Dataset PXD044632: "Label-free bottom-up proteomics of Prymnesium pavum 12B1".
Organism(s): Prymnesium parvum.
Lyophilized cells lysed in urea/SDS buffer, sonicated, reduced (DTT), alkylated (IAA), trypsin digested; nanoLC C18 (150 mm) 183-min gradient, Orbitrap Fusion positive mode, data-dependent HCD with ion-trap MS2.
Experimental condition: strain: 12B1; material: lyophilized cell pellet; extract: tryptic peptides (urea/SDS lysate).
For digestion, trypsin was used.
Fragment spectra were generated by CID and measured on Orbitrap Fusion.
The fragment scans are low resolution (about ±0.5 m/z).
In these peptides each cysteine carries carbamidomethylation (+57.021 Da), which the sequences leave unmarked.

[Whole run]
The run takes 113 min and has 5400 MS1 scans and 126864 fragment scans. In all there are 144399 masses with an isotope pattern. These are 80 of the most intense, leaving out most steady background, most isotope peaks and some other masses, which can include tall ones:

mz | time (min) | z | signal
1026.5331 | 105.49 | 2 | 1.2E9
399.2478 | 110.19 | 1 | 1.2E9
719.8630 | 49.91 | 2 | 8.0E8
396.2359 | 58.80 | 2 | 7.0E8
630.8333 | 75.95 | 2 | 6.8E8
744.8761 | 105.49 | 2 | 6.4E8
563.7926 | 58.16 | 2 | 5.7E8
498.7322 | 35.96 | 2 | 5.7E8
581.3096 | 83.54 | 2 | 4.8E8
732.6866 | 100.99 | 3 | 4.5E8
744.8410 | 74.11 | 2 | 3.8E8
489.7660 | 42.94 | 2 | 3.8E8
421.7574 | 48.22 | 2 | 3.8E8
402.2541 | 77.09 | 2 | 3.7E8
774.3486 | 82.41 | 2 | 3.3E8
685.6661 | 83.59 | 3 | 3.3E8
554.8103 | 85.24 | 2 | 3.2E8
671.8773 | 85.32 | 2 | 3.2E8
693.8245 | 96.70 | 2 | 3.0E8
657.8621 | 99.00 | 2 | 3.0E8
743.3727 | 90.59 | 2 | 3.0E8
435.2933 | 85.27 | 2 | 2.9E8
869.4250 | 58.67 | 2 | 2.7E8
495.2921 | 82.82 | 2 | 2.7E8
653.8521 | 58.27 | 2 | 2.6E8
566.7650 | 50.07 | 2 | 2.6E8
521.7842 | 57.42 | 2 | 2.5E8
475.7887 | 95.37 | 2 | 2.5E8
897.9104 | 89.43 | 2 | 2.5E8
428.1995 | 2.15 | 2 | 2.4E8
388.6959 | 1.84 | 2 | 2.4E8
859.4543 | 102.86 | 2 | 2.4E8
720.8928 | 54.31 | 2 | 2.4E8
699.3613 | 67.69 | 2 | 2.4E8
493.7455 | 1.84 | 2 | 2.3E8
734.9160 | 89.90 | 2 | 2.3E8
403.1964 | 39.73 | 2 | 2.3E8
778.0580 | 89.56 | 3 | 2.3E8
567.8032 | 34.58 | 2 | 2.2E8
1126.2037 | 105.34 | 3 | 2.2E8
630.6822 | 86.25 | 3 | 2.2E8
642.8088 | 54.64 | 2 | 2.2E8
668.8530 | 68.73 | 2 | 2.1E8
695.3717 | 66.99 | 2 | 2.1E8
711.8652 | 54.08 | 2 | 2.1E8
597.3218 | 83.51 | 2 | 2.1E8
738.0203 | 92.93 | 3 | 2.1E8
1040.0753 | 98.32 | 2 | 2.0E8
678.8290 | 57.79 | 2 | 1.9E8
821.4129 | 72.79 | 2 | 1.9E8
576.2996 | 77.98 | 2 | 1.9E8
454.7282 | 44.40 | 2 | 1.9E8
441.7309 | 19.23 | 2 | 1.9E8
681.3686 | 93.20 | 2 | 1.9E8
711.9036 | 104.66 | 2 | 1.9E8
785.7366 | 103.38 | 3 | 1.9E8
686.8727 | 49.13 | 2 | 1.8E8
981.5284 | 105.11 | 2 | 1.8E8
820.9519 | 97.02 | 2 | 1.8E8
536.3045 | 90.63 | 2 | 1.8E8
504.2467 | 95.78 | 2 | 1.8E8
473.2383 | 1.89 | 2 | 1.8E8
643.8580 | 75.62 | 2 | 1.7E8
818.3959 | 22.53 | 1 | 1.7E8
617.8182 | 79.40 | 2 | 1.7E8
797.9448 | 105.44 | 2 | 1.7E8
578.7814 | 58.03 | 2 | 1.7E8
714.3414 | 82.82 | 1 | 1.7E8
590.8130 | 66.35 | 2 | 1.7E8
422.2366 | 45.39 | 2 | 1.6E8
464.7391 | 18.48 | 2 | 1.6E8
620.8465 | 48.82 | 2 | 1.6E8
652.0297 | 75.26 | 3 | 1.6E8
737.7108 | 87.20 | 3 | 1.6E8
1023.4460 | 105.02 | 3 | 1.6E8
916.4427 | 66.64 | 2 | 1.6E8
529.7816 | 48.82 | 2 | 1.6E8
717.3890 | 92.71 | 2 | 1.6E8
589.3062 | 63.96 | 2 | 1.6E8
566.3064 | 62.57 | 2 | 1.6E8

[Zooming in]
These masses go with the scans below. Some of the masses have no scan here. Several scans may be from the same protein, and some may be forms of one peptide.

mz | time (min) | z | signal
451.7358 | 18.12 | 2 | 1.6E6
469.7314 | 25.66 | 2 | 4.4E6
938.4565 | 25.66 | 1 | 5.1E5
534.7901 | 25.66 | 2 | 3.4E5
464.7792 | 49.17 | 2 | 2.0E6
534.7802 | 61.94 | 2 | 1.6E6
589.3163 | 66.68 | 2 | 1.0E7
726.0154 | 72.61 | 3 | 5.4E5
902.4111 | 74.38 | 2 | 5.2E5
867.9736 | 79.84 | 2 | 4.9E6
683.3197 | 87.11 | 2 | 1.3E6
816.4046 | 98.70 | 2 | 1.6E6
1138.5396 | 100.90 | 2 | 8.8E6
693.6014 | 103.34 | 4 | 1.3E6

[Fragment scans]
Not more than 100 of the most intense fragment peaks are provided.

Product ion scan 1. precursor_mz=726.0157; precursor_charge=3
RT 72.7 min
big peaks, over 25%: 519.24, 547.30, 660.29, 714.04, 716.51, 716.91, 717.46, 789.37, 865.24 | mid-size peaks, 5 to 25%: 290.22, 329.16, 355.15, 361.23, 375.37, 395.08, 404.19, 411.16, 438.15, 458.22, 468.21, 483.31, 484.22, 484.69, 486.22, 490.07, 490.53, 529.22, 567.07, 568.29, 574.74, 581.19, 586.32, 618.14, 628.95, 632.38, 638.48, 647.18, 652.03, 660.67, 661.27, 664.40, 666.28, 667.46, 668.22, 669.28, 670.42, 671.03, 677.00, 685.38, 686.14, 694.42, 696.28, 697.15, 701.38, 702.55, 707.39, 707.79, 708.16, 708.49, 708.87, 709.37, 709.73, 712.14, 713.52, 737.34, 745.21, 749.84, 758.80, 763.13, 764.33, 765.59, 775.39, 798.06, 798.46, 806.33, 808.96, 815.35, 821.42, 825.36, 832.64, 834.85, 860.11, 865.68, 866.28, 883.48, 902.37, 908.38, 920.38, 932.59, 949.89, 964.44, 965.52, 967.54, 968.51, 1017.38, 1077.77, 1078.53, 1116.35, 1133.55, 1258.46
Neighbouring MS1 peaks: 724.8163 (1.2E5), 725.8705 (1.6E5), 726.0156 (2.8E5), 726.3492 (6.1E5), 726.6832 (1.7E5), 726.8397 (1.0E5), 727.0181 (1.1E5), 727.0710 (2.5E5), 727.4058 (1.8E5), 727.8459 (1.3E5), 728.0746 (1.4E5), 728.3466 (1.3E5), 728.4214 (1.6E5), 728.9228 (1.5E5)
Peptide candidates: {"MLKGEESPDEGTLELGESVR": "high"}
From: ABC transporter domain-containing protein (AB1Y20_018823, A0AB34JPB3)
What each peak is:
  355.15 b_3-H2O
  361.23 y_3
  490.07 y_4
  529.22 y_5-H2O
  547.30 y_5
  660.29 y_6
  694.42 b_13++
  701.38 y_13++
  745.21 y_14++
  758.80 b_14++
  775.39 b_7
  789.37 y_7
  815.35 b_15++
  834.85 b_16-H2O++
  902.37 y_8 or y_17++
  908.38 b_17++
  1116.35 b_10

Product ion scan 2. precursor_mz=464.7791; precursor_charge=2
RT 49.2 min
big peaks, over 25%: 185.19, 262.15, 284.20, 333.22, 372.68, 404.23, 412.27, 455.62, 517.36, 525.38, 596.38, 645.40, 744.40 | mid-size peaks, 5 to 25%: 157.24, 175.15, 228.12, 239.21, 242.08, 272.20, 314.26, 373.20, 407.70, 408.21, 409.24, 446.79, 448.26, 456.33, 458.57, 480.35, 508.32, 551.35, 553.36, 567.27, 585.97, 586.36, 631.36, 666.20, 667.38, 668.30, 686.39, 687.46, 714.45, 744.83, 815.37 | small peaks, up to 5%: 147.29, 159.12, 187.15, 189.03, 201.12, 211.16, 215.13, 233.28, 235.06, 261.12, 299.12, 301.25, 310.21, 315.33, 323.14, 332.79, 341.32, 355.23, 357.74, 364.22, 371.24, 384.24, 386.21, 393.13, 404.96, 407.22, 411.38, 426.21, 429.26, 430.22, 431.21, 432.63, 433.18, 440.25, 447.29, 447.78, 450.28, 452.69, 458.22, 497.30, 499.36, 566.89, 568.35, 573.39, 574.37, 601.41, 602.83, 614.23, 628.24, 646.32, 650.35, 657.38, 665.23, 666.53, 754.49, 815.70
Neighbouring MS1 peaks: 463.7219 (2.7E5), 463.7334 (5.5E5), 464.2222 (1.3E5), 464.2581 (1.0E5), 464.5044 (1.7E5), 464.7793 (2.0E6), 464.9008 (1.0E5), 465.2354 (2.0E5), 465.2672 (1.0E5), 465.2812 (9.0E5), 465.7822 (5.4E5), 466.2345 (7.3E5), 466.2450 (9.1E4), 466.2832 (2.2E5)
Peptide candidates: {"LAVQLAASR": "high"}
From: Thioredoxin domain-containing protein (AB1Y20_006656, A0AB34J1A0)
What each peak is:
  157.24 a_2
  175.15 y_1
  185.19 b_2
  262.15 y_2
  284.20 b_3
  333.22 y_3
  372.68 y_7++
  386.21 y_4-H2O
  404.23 y_4
  412.27 b_4
  455.62 precursor-H2O++
  499.36 y_5-H2O
  508.32 b_5-NH3
  517.36 y_5
  525.38 b_5
  596.38 b_6
  645.40 y_6
  646.32 y_6 13C
  667.38 b_7
  668.30 b_7 13C
  744.40 y_7
  754.49 b_8

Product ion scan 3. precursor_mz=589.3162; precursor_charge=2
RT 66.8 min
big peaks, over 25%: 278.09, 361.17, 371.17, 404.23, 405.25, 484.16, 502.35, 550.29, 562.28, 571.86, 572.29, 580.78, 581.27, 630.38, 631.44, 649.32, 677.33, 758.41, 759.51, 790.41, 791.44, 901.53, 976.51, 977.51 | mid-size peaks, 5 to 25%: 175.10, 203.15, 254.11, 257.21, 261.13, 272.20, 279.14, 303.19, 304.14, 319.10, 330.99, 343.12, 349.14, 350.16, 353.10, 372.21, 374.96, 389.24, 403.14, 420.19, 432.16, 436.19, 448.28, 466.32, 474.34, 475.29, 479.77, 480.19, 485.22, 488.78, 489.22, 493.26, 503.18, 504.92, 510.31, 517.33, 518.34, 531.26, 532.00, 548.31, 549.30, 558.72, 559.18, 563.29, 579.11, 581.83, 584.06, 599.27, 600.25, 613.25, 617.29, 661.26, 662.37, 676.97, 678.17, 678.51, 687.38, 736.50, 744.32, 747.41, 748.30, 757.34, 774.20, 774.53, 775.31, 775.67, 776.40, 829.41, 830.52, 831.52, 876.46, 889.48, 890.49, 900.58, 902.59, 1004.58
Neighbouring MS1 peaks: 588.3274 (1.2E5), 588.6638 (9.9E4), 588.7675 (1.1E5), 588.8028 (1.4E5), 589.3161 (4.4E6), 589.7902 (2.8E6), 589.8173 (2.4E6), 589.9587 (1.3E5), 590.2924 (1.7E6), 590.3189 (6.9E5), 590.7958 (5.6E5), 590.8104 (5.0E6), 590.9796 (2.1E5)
Peptide candidates: {"YNAAQLITQR": "high"}
From: Prohibitin (AB1Y20_017888, A0AB34JQD7)
What each peak is:
  175.10 y_1
  261.13 b_2-NH3
  278.09 b_2
  303.19 y_2
  349.14 b_3
  403.14 b_4-NH3
  404.23 y_3
  420.19 b_4
  517.33 y_4
  531.26 b_5-NH3
  548.31 b_5
  581.27 precursor-NH3++
  630.38 y_5
  631.44 y_5 13C
  661.26 b_6
  757.34 b_7-NH3
  758.41 y_6
  774.53 b_7
  829.41 y_7
  900.58 y_8

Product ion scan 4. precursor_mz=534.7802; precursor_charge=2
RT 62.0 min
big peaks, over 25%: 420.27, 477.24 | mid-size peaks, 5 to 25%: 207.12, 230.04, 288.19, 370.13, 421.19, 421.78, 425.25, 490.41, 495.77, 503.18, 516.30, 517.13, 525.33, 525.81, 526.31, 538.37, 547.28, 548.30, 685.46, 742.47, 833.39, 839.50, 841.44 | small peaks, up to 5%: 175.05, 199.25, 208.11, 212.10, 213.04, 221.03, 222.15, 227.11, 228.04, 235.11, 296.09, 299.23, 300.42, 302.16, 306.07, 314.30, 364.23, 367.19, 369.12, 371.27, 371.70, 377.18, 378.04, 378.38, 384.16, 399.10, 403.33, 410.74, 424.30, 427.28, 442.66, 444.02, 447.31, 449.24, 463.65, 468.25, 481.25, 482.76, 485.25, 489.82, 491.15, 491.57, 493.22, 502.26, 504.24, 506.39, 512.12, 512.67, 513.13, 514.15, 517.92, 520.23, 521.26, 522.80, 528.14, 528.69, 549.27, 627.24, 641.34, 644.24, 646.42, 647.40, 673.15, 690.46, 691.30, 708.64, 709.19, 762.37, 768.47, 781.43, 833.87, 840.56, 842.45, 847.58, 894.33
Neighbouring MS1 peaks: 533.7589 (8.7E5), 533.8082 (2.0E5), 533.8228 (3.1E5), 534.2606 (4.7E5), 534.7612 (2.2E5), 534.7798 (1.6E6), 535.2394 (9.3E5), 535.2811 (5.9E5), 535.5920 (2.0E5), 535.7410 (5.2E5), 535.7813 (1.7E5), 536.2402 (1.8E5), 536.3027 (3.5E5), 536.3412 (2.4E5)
Peptide candidates: {"DNPGFIHLR": "high"}
From: Prohibitin (AB1Y20_017888, A0AB34JQD7)
What each peak is:
  175.05 y_1
  212.10 b_2-H2O
  230.04 b_2
  288.19 y_2
  367.19 b_4-NH3
  384.16 b_4
  420.27 y_7++
  425.25 y_3
  477.24 y_8++
  514.15 b_5-NH3
  525.81 precursor-H2O++
  538.37 y_4
  627.24 b_6-NH3
  644.24 b_6
  685.46 y_5
  742.47 y_6
  781.43 b_7
  839.50 y_7
  840.56 y_7 13C

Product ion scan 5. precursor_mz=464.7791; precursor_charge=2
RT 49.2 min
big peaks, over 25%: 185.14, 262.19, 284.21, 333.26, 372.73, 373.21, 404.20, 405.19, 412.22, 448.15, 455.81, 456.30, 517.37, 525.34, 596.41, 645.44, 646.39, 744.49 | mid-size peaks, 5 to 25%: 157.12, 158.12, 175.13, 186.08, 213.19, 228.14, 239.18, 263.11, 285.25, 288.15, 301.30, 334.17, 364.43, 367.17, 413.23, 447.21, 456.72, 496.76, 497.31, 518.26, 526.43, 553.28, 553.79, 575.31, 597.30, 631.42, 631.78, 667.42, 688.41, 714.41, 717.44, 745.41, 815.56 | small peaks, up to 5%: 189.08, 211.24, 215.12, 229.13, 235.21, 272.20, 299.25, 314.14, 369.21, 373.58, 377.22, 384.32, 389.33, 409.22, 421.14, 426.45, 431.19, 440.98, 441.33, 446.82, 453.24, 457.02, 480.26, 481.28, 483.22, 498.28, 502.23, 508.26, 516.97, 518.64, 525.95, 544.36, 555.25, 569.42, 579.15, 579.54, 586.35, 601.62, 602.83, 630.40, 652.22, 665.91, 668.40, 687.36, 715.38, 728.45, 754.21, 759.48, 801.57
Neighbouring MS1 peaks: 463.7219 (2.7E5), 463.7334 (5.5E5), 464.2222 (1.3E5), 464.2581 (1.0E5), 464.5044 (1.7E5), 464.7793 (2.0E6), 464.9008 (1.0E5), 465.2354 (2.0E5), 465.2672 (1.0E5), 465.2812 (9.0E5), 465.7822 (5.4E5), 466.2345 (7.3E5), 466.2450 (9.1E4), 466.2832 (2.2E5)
The same precursor as scan 2 and at about the same time. Shared peaks include scan 2's y_1, y_2, y_3, y_4, y_5, y_6, y_7 and y_7++.
Peptide candidates: {"LAVQLAASR": "high"}
From: Thioredoxin domain-containing protein (AB1Y20_006656, A0AB34J1A0)
What each peak is:
  157.12 a_2 or y_1-H2O
  158.12 y_1-NH3
  175.13 y_1
  185.14 b_2
  262.19 y_2
  284.21 b_3
  333.26 y_3
  372.73 y_7++
  404.20 y_4
  405.19 y_4 13C
  412.22 b_4
  413.23 b_4 13C
  455.81 precursor-H2O++
  497.31 a_5
  517.37 y_5
  518.26 y_5 13C
  525.34 b_5
  596.41 b_6
  597.30 b_6 13C
  645.44 y_6
  646.39 y_6 13C
  667.42 b_7
  668.40 b_7 13C
  744.49 y_7
  745.41 y_7 13C
  815.56 y_8

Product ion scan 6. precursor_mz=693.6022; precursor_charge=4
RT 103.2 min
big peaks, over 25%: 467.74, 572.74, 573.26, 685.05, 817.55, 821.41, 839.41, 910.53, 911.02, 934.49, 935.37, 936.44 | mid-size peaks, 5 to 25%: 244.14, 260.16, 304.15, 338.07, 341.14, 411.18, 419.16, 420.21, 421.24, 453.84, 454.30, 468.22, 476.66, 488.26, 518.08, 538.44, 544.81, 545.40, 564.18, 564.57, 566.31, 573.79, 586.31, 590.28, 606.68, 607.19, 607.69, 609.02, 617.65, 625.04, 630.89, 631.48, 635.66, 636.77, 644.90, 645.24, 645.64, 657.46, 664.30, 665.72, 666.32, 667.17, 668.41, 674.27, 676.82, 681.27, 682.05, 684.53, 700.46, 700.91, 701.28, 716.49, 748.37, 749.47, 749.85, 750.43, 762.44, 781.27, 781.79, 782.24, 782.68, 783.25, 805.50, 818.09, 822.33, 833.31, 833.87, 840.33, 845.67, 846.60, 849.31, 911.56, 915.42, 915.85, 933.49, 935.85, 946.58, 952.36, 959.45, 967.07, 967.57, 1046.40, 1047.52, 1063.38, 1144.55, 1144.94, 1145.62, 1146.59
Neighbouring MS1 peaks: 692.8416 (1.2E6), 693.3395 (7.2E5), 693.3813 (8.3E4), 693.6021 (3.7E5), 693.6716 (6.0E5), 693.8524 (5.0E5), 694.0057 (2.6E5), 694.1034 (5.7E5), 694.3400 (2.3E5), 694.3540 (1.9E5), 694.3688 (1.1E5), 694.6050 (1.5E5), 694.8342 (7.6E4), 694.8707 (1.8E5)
Peptide candidates: {"VLSRPDVAHLPTIYQELGTDFDER": "high"}
From: Prohibitin (AB1Y20_017888, A0AB34JQD7)
What each peak is:
  304.15 y_2
  341.14 y_5++
  419.16 y_3
  488.26 b_9++
  544.81 b_10++
  566.31 y_4
  664.30 y_5-NH3 or b_18+++
  668.41 b_6
  681.27 y_5
  700.46 b_13++
  782.24 y_6 or b_14++
  821.41 b_8-NH3 or y_7-H2O
  839.41 y_7
  840.33 y_7 13C
  910.53 b_16++
  934.49 y_8-H2O
  935.37 y_8-H2O 13C
  952.36 y_8
  967.07 b_17++
  1046.40 b_19++

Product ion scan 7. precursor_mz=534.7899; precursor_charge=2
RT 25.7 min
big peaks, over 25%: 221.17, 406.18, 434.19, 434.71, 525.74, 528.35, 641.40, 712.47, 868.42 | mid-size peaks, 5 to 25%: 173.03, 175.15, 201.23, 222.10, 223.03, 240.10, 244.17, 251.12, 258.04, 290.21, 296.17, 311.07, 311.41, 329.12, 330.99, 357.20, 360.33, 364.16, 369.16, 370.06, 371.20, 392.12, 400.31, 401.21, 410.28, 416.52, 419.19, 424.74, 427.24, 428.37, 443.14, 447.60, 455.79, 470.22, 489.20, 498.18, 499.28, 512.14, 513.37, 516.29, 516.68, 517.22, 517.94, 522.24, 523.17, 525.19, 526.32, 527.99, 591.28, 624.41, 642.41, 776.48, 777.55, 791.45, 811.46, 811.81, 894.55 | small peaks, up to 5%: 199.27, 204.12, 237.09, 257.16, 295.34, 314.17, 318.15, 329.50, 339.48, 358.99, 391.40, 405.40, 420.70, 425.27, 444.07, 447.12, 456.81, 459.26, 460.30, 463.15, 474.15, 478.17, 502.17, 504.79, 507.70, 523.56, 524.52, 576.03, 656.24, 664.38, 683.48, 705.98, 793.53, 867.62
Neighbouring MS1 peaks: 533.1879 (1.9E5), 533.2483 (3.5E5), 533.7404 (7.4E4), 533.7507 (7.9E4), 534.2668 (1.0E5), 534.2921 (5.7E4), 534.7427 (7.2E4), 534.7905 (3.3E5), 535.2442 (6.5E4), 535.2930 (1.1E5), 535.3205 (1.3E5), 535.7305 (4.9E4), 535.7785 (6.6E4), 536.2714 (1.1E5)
Peptide candidates: {"GTVVAITHDR": "high"}
From: ABC transporter domain-containing protein (AB1Y20_018823, A0AB34JPB3)
What each peak is:
  175.15 y_1
  240.10 b_3-H2O
  290.21 y_2
  357.20 b_4
  406.18 y_7++
  410.28 b_5-H2O
  427.24 y_3
  455.79 y_8++
  525.74 precursor-H2O++
  528.35 y_4
  641.40 y_5
  712.47 y_6
  793.53 y_7-H2O
  811.46 y_7
  894.55 b_9

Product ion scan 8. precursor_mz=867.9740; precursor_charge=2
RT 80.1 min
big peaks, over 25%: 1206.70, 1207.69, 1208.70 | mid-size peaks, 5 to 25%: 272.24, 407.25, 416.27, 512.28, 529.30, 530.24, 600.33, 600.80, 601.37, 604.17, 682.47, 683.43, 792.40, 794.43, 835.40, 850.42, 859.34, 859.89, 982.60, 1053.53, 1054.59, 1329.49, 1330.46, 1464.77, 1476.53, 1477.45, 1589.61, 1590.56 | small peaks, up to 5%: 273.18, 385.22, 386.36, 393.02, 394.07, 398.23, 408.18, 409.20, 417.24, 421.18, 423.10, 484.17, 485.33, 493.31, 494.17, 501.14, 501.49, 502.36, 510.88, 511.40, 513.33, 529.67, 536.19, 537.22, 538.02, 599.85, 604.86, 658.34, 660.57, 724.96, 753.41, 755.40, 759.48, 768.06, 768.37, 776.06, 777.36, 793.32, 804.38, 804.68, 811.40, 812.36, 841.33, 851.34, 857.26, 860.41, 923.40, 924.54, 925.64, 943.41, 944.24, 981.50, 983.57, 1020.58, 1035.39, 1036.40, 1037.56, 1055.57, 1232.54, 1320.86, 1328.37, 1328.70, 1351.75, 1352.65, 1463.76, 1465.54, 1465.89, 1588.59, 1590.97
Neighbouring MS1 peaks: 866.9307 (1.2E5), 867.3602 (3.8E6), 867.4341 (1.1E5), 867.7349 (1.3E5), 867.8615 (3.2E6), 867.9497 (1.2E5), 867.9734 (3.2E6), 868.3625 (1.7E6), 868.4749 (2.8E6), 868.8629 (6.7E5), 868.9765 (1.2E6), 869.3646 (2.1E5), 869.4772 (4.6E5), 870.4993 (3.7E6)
Peptide candidates: {"LSSQIPQGGGGAPSLIPR": "high"}
From: Prohibitin (AB1Y20_017888, A0AB34JQD7)
What each peak is:
  272.24 y_2
  385.22 y_3
  398.23 b_4-H2O
  416.27 b_4
  417.24 b_4 13C
  511.40 b_5-H2O
  512.28 b_5-NH3
  529.30 b_5
  604.17 y_13++
  660.57 y_14++
  682.47 y_6
  753.41 y_7
  794.43 b_8-NH3
  859.34 precursor-H2O++
  924.54 y_10
  925.64 b_10
  981.50 y_11
  982.60 b_11
  983.57 b_11 13C
  1053.53 b_12
  1206.70 y_13
  1463.76 b_16

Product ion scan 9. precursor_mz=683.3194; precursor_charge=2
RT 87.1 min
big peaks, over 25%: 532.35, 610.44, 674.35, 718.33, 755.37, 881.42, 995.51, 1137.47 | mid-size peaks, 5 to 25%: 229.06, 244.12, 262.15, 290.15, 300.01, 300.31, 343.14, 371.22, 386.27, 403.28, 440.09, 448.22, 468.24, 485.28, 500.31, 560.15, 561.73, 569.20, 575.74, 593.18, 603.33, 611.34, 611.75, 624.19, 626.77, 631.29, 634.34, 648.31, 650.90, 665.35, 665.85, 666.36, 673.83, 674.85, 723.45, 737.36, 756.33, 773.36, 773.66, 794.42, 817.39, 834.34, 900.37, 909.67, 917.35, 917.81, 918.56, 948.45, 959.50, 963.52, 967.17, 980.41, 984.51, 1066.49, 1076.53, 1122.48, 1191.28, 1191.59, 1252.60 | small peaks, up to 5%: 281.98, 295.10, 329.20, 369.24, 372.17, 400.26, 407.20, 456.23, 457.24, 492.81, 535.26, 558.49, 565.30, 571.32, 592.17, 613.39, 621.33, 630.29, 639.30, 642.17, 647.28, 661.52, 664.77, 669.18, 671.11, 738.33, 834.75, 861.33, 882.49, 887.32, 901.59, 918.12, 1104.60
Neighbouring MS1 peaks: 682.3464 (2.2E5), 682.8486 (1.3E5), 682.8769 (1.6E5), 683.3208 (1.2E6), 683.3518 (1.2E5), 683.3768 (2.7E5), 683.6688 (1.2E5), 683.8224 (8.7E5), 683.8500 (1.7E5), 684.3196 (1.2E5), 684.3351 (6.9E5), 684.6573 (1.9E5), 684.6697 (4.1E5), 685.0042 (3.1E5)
Peptide candidates: {"IDAANYWELDR": "high"}
From: ABC transporter domain-containing protein (AB1Y20_018823, A0AB34JPB3)
What each peak is:
  229.06 b_2
  290.15 y_2
  343.14 a_4
  371.22 b_4
  386.27 y_3-NH3
  403.28 y_3
  468.24 b_5-NH3
  485.28 b_5
  532.35 y_4
  569.20 y_9++
  626.77 y_10++
  630.29 b_6-H2O
  631.29 b_6-NH3
  648.31 b_6
  674.35 precursor-H2O++
  718.33 y_5
  817.39 b_7-NH3
  834.34 b_7
  881.42 y_6
  882.49 y_6 13C
  963.52 b_8
  995.51 y_7
  1066.49 y_8
  1076.53 b_9
  1137.47 y_9
  1191.59 b_10
  1252.60 y_10

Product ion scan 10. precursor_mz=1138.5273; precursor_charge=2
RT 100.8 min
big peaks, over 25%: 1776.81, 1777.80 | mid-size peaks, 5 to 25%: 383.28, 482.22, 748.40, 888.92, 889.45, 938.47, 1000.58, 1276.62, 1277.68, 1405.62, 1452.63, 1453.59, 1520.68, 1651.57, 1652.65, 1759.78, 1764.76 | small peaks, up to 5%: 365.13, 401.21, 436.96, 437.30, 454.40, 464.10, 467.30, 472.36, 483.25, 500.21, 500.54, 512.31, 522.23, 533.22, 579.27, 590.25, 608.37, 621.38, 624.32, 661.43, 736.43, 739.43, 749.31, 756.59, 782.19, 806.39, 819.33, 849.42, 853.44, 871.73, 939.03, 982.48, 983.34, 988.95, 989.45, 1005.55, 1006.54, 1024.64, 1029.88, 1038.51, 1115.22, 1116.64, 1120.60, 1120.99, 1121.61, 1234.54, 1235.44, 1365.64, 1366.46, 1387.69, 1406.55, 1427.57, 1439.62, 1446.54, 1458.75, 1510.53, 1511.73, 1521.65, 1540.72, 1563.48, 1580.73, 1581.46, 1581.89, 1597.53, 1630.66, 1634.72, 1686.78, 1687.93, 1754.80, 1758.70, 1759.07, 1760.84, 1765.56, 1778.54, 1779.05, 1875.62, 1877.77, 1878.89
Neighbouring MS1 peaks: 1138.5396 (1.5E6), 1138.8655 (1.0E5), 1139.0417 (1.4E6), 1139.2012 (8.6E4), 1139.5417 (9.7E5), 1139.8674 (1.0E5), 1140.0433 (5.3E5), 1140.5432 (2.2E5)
Peptide candidates: {"AGGNVLLMDEPTNDLDVDTMR": "fairly high"}
From: ABC transporter domain-containing protein (AB1Y20_018823, A0AB34JPB3)
What each peak is:
  522.23 y_4
  590.25 y_10++
  608.37 b_7-NH3
  621.38 y_5
  736.43 y_6
  849.42 y_7
  982.48 b_10-H2O
  983.34 b_10-H2O 13C
  1000.58 b_10
  1276.62 y_11
  1277.68 y_11 13C
  1405.62 y_12
  1406.55 y_12 13C
  1520.68 y_13
  1521.65 y_13 13C
  1651.57 y_14
  1652.65 y_14 13C
  1754.80 b_17
  1764.76 y_15
  1877.77 y_16
  1878.89 y_16 13C

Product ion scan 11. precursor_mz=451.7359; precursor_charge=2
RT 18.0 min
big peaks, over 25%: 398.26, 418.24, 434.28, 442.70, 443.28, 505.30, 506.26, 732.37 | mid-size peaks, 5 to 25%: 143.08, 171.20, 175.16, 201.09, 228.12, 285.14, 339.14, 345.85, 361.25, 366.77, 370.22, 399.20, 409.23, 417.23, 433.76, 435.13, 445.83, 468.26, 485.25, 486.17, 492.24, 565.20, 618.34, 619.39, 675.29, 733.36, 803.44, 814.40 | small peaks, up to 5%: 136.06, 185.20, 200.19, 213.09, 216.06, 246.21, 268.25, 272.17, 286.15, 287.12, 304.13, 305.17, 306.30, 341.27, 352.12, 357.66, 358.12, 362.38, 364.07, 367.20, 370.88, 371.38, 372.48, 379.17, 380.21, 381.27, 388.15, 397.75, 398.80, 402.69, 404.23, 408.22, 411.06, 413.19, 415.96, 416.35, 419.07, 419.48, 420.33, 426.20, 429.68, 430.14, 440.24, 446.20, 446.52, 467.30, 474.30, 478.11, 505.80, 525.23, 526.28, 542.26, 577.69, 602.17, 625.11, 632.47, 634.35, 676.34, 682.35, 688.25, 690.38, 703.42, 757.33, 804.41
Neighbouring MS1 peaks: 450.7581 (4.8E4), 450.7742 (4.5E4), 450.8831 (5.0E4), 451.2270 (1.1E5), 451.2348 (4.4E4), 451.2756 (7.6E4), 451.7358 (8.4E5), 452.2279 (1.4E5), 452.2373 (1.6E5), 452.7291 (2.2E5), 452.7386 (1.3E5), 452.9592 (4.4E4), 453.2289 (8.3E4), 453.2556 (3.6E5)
Peptide candidates: {"VANLSGGER": "high"}
From: ABC transporter domain-containing protein (AB1Y20_018823, A0AB34JPB3)
What each peak is:
  143.08 a_2
  171.20 b_2
  175.16 y_1
  268.25 b_3-NH3
  285.14 b_3
  287.12 y_2-NH3
  304.13 y_2
  361.25 y_3
  362.38 y_3 13C
  366.77 y_7++
  398.26 b_4
  418.24 y_4
  419.07 y_4 13C
  442.70 precursor-H2O++
  467.30 b_5-H2O
  468.26 b_5-NH3
  485.25 b_5
  486.17 b_5 13C
  505.30 y_5
  542.26 b_6
  618.34 y_6
  619.39 y_6 13C
  732.37 y_7
  733.36 y_7 13C
  803.44 y_8
  804.41 y_8 13C

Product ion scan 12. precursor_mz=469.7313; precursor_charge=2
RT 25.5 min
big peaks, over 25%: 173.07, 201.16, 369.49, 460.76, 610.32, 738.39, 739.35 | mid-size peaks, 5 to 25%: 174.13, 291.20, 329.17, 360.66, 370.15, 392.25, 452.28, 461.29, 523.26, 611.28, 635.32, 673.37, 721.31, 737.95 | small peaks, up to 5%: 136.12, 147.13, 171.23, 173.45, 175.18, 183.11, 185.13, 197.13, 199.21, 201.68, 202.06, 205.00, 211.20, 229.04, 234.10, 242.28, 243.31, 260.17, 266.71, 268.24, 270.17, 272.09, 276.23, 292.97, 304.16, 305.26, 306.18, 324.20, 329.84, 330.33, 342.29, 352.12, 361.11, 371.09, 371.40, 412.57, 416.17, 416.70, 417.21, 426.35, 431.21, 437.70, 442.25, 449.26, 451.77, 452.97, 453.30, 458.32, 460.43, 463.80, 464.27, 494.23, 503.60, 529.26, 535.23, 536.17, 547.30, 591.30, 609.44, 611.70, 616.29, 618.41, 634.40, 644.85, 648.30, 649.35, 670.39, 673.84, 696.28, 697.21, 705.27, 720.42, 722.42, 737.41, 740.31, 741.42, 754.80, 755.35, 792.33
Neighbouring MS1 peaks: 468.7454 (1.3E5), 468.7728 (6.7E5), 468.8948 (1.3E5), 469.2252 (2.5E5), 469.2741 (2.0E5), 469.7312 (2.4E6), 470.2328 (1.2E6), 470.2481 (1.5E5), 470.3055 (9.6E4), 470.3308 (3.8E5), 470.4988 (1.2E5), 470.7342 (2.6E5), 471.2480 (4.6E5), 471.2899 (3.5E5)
Peptide candidates: {"SIQSMTGSK": "high"}
From: Prohibitin (AB1Y20_017888, A0AB34JQD7)
What each peak is:
  173.07 a_2
  201.16 b_2
  291.20 y_3
  329.17 b_3
  369.49 y_7++
  392.25 y_4
  416.17 b_4
  460.76 precursor-H2O++
  523.26 y_5
  547.30 b_5
  610.32 y_6
  611.28 y_6 13C
  648.30 b_6
  649.35 b_6 13C
  720.42 y_7-H2O
  721.31 y_7-NH3
  722.42 y_7-NH3 13C
  738.39 y_7
  739.35 y_7 13C

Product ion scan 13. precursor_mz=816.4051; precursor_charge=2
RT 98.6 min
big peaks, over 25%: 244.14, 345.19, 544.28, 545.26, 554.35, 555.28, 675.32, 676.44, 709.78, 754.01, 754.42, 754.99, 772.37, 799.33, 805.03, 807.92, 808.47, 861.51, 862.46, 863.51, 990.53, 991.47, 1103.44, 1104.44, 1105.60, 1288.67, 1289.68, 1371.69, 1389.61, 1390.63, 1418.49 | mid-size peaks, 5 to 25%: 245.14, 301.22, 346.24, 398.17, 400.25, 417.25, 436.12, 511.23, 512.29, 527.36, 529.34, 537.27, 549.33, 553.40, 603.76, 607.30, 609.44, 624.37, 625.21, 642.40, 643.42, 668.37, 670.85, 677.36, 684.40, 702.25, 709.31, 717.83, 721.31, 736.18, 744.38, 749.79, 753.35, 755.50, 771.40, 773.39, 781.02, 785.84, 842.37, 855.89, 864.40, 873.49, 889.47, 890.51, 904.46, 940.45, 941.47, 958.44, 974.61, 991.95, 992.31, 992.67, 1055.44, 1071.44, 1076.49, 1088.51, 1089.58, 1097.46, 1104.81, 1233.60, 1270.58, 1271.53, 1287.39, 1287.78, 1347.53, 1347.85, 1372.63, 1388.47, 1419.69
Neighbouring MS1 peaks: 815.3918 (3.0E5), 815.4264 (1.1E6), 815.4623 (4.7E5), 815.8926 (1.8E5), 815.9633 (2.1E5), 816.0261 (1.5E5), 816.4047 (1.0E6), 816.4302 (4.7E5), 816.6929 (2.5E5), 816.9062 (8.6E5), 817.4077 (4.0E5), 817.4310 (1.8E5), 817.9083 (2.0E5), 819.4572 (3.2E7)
Peptide candidates: {"TLANELEWMQATPK": "high"}
From: ABC transporter domain-containing protein (AB1Y20_018823, A0AB34JPB3)
What each peak is:
  244.14 y_2
  345.19 y_3
  398.17 y_4-H2O
  400.25 b_4
  511.23 b_5-H2O
  512.29 b_5-NH3
  529.34 b_5
  544.28 y_5
  624.37 b_6-H2O
  625.21 b_6-NH3
  642.40 b_6
  675.32 y_6
  709.31 y_12++
  753.35 b_7-H2O
  771.40 b_7
  861.51 y_7
  940.45 b_8-NH3
  990.53 y_8
  1071.44 b_9-NH3
  1088.51 b_9
  1089.58 b_9 13C
  1103.44 y_9
  1270.58 b_11-NH3

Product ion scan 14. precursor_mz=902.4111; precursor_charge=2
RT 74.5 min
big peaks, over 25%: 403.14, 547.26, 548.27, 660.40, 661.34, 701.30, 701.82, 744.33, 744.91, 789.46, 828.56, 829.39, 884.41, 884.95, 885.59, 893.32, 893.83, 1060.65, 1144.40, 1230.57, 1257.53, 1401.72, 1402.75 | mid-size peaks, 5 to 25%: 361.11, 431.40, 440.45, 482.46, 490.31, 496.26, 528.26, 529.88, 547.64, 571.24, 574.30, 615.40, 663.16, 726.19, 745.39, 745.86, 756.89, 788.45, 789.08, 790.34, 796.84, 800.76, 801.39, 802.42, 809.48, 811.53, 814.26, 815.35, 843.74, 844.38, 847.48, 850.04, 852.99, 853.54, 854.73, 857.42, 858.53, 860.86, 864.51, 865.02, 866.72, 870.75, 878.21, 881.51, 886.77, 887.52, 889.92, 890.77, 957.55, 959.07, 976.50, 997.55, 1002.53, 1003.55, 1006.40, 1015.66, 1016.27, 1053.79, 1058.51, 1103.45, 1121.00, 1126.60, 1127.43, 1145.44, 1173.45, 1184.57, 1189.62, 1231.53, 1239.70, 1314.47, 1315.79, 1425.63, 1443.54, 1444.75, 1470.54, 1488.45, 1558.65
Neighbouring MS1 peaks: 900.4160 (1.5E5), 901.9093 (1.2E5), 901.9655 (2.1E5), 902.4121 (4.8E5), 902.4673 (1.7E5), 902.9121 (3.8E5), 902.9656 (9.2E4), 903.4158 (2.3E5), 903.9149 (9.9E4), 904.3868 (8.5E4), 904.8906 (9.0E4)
Against scan 1, this peptide measures about 372.22 Da lighter. Shared peaks include scan 1's y_3, y_4, y_5, y_6, y_7, y_13++ and y_14++. Moved by the same mass: that scan's b_7 to 403.14 (b_4 here), b_10 to 744.33 (b_7 here).
Peptide candidates: {"GEESPDEGTLELGESVR": "high"}
From: ABC transporter domain-containing protein (AB1Y20_018823, A0AB34JPB3)
What each peak is:
  361.11 y_3
  403.14 b_4
  490.31 y_4
  547.26 y_5
  615.40 b_6
  660.40 y_6
  661.34 y_6 13C
  701.82 y_13++
  726.19 b_7-H2O
  744.33 b_7
  744.91 y_14++
  789.46 y_7
  790.34 y_7 13C
  801.39 b_8
  809.48 y_15++
  893.83 precursor-H2O++
  1003.55 y_9
  1060.65 y_10
  1144.40 b_11
  1145.44 b_11 13C
  1189.62 y_11
  1257.53 b_12
  1401.72 y_13
  1402.75 y_13 13C
  1425.63 b_14-H2O
  1443.54 b_14

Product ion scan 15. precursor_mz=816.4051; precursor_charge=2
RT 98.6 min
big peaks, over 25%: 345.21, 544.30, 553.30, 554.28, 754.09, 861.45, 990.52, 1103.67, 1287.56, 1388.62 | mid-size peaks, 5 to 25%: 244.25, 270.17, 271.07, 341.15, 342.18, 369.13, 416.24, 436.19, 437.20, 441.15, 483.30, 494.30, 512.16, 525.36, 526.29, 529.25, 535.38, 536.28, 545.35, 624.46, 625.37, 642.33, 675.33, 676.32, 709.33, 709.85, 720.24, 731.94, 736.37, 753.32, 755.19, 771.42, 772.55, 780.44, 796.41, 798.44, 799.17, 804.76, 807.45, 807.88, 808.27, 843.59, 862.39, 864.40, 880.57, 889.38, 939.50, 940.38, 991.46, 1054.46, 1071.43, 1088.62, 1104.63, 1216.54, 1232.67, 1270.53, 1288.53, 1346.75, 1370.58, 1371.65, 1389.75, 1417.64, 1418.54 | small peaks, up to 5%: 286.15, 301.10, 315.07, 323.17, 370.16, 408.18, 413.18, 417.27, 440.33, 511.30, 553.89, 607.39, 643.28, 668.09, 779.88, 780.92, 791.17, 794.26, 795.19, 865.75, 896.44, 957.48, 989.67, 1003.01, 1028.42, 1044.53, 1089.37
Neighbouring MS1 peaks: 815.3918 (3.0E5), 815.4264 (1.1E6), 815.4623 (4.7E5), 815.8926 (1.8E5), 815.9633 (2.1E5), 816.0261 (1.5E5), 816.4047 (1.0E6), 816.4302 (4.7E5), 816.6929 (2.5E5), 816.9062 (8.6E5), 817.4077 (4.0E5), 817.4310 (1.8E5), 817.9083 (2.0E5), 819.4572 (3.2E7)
Same precursor as scan 13 and at about the same time. The peaks in common include that scan's y_2, y_3, y_5, y_6, y_7, y_8, y_9 and y_12++.
Peptide candidates: {"TLANELEWMQATPK": "high"}
From: ABC transporter domain-containing protein (AB1Y20_018823, A0AB34JPB3)
What each peak is:
  244.25 y_2
  286.15 b_3
  345.21 y_3
  416.24 y_4
  511.30 b_5-H2O
  512.16 b_5-NH3
  526.29 y_5-H2O
  529.25 b_5
  544.30 y_5
  545.35 y_5 13C
  624.46 b_6-H2O
  625.37 b_6-NH3
  642.33 b_6
  643.28 b_6 13C
  675.33 y_6
  676.32 y_6 13C
  709.33 y_12++
  753.32 b_7-H2O
  771.42 b_7
  772.55 b_7 13C
  807.45 precursor-H2O++
  861.45 y_7
  862.39 y_7 13C
  939.50 b_8-H2O
  940.38 b_8-NH3
  957.48 b_8
  990.52 y_8
  991.46 y_8 13C
  1071.43 b_9-NH3
  1088.62 b_9
  1103.67 y_9
  1104.63 y_9 13C
  1216.54 b_10
  1232.67 y_10
  1270.53 b_11-NH3
  1287.56 b_11
  1288.53 b_11 13C
  1346.75 y_11
  1370.58 b_12-H2O
  1371.65 b_12-NH3
  1388.62 b_12
  1389.75 b_12 13C
  1417.64 y_12
  1418.54 y_12 13C

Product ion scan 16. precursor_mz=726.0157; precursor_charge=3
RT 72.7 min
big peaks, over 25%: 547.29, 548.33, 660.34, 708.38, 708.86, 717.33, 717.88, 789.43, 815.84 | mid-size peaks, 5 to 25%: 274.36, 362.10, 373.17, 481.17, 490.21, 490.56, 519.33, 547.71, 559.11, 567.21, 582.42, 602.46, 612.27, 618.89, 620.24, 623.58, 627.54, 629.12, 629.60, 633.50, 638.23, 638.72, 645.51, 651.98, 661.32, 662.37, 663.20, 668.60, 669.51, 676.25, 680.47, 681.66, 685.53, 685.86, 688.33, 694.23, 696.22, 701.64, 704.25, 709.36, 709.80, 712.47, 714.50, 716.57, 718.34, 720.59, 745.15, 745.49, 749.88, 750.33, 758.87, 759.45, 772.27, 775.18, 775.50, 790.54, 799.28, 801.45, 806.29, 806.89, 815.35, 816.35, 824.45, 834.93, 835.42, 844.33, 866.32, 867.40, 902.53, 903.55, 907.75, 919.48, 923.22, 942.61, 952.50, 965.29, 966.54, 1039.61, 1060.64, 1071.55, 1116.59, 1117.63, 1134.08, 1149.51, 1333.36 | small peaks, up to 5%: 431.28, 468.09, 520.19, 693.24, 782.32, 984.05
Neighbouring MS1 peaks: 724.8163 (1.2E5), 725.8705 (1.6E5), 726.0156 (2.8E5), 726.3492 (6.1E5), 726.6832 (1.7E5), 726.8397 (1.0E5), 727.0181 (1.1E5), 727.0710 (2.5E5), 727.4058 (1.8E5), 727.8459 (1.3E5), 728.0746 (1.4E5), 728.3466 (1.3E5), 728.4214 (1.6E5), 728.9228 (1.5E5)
The same precursor as scan 1 and at about the same time. Recurring here: that scan's b_10, b_13++, b_14++, b_15++, y_4, y_5, y_6 and y_7.
Peptide candidates: {"MLKGEESPDEGTLELGESVR": "high"}
From: ABC transporter domain-containing protein (AB1Y20_018823, A0AB34JPB3)
What each peak is:
  373.17 b_3
  490.21 y_4
  547.29 y_5
  638.23 b_12++
  660.34 y_6
  685.53 b_13-H2O++
  688.33 b_6
  694.23 b_13++
  758.87 b_14++
  775.50 b_7
  789.43 y_7
  790.54 y_7 13C
  815.84 b_15++
  902.53 y_8
  966.54 y_18++
  1060.64 y_10
  1116.59 b_10

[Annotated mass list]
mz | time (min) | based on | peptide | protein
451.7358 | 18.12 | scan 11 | VANLSGGER | ABC transporter domain-containing protein (A0AB34JPB3)
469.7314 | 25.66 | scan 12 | SIQSMTGSK | Prohibitin (A0AB34JQD7)
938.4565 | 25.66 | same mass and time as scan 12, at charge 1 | SIQSMTGSK | Prohibitin (A0AB34JQD7)
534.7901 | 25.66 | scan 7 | GTVVAITHDR | ABC transporter domain-containing protein (A0AB34JPB3)
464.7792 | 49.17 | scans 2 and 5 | LAVQLAASR | Thioredoxin domain-containing protein (A0AB34J1A0)
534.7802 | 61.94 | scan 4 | DNPGFIHLR | Prohibitin (A0AB34JQD7)
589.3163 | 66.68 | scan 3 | YNAAQLITQR | Prohibitin (A0AB34JQD7)
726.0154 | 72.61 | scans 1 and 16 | MLKGEESPDEGTLELGESVR | ABC transporter domain-containing protein (A0AB34JPB3)
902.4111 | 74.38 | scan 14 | GEESPDEGTLELGESVR | ABC transporter domain-containing protein (A0AB34JPB3)
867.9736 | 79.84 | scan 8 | LSSQIPQGGGGAPSLIPR | Prohibitin (A0AB34JQD7)
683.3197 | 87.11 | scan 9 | IDAANYWELDR | ABC transporter domain-containing protein (A0AB34JPB3)
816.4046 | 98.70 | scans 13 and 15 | TLANELEWMQATPK | ABC transporter domain-containing protein (A0AB34JPB3)
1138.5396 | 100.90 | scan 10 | AGGNVLLMDEPTNDLDVDTMR | ABC transporter domain-containing protein (A0AB34JPB3)
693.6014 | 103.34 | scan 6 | VLSRPDVAHLPTIYQELGTDFDER | Prohibitin (A0AB34JQD7)

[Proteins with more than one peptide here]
- Scans 1, 7, 9, 10, 11, 13, 14, 15 and 16: 7 peptides of ABC transporter domain-containing protein (AB1Y20_018823, A0AB34JPB3). These scans cover residues 216-226, 294-303, 352-365, 453-472, 527-535 and 546-566 of its 640 residues.
- Scans 3, 4, 6, 8 and 12: 5 peptides of Prohibitin (AB1Y20_017888, A0AB34JQD7). These scans cover residues 11-28, 96-104, 115-138, 155-164 and 251-259 of its 315 residues.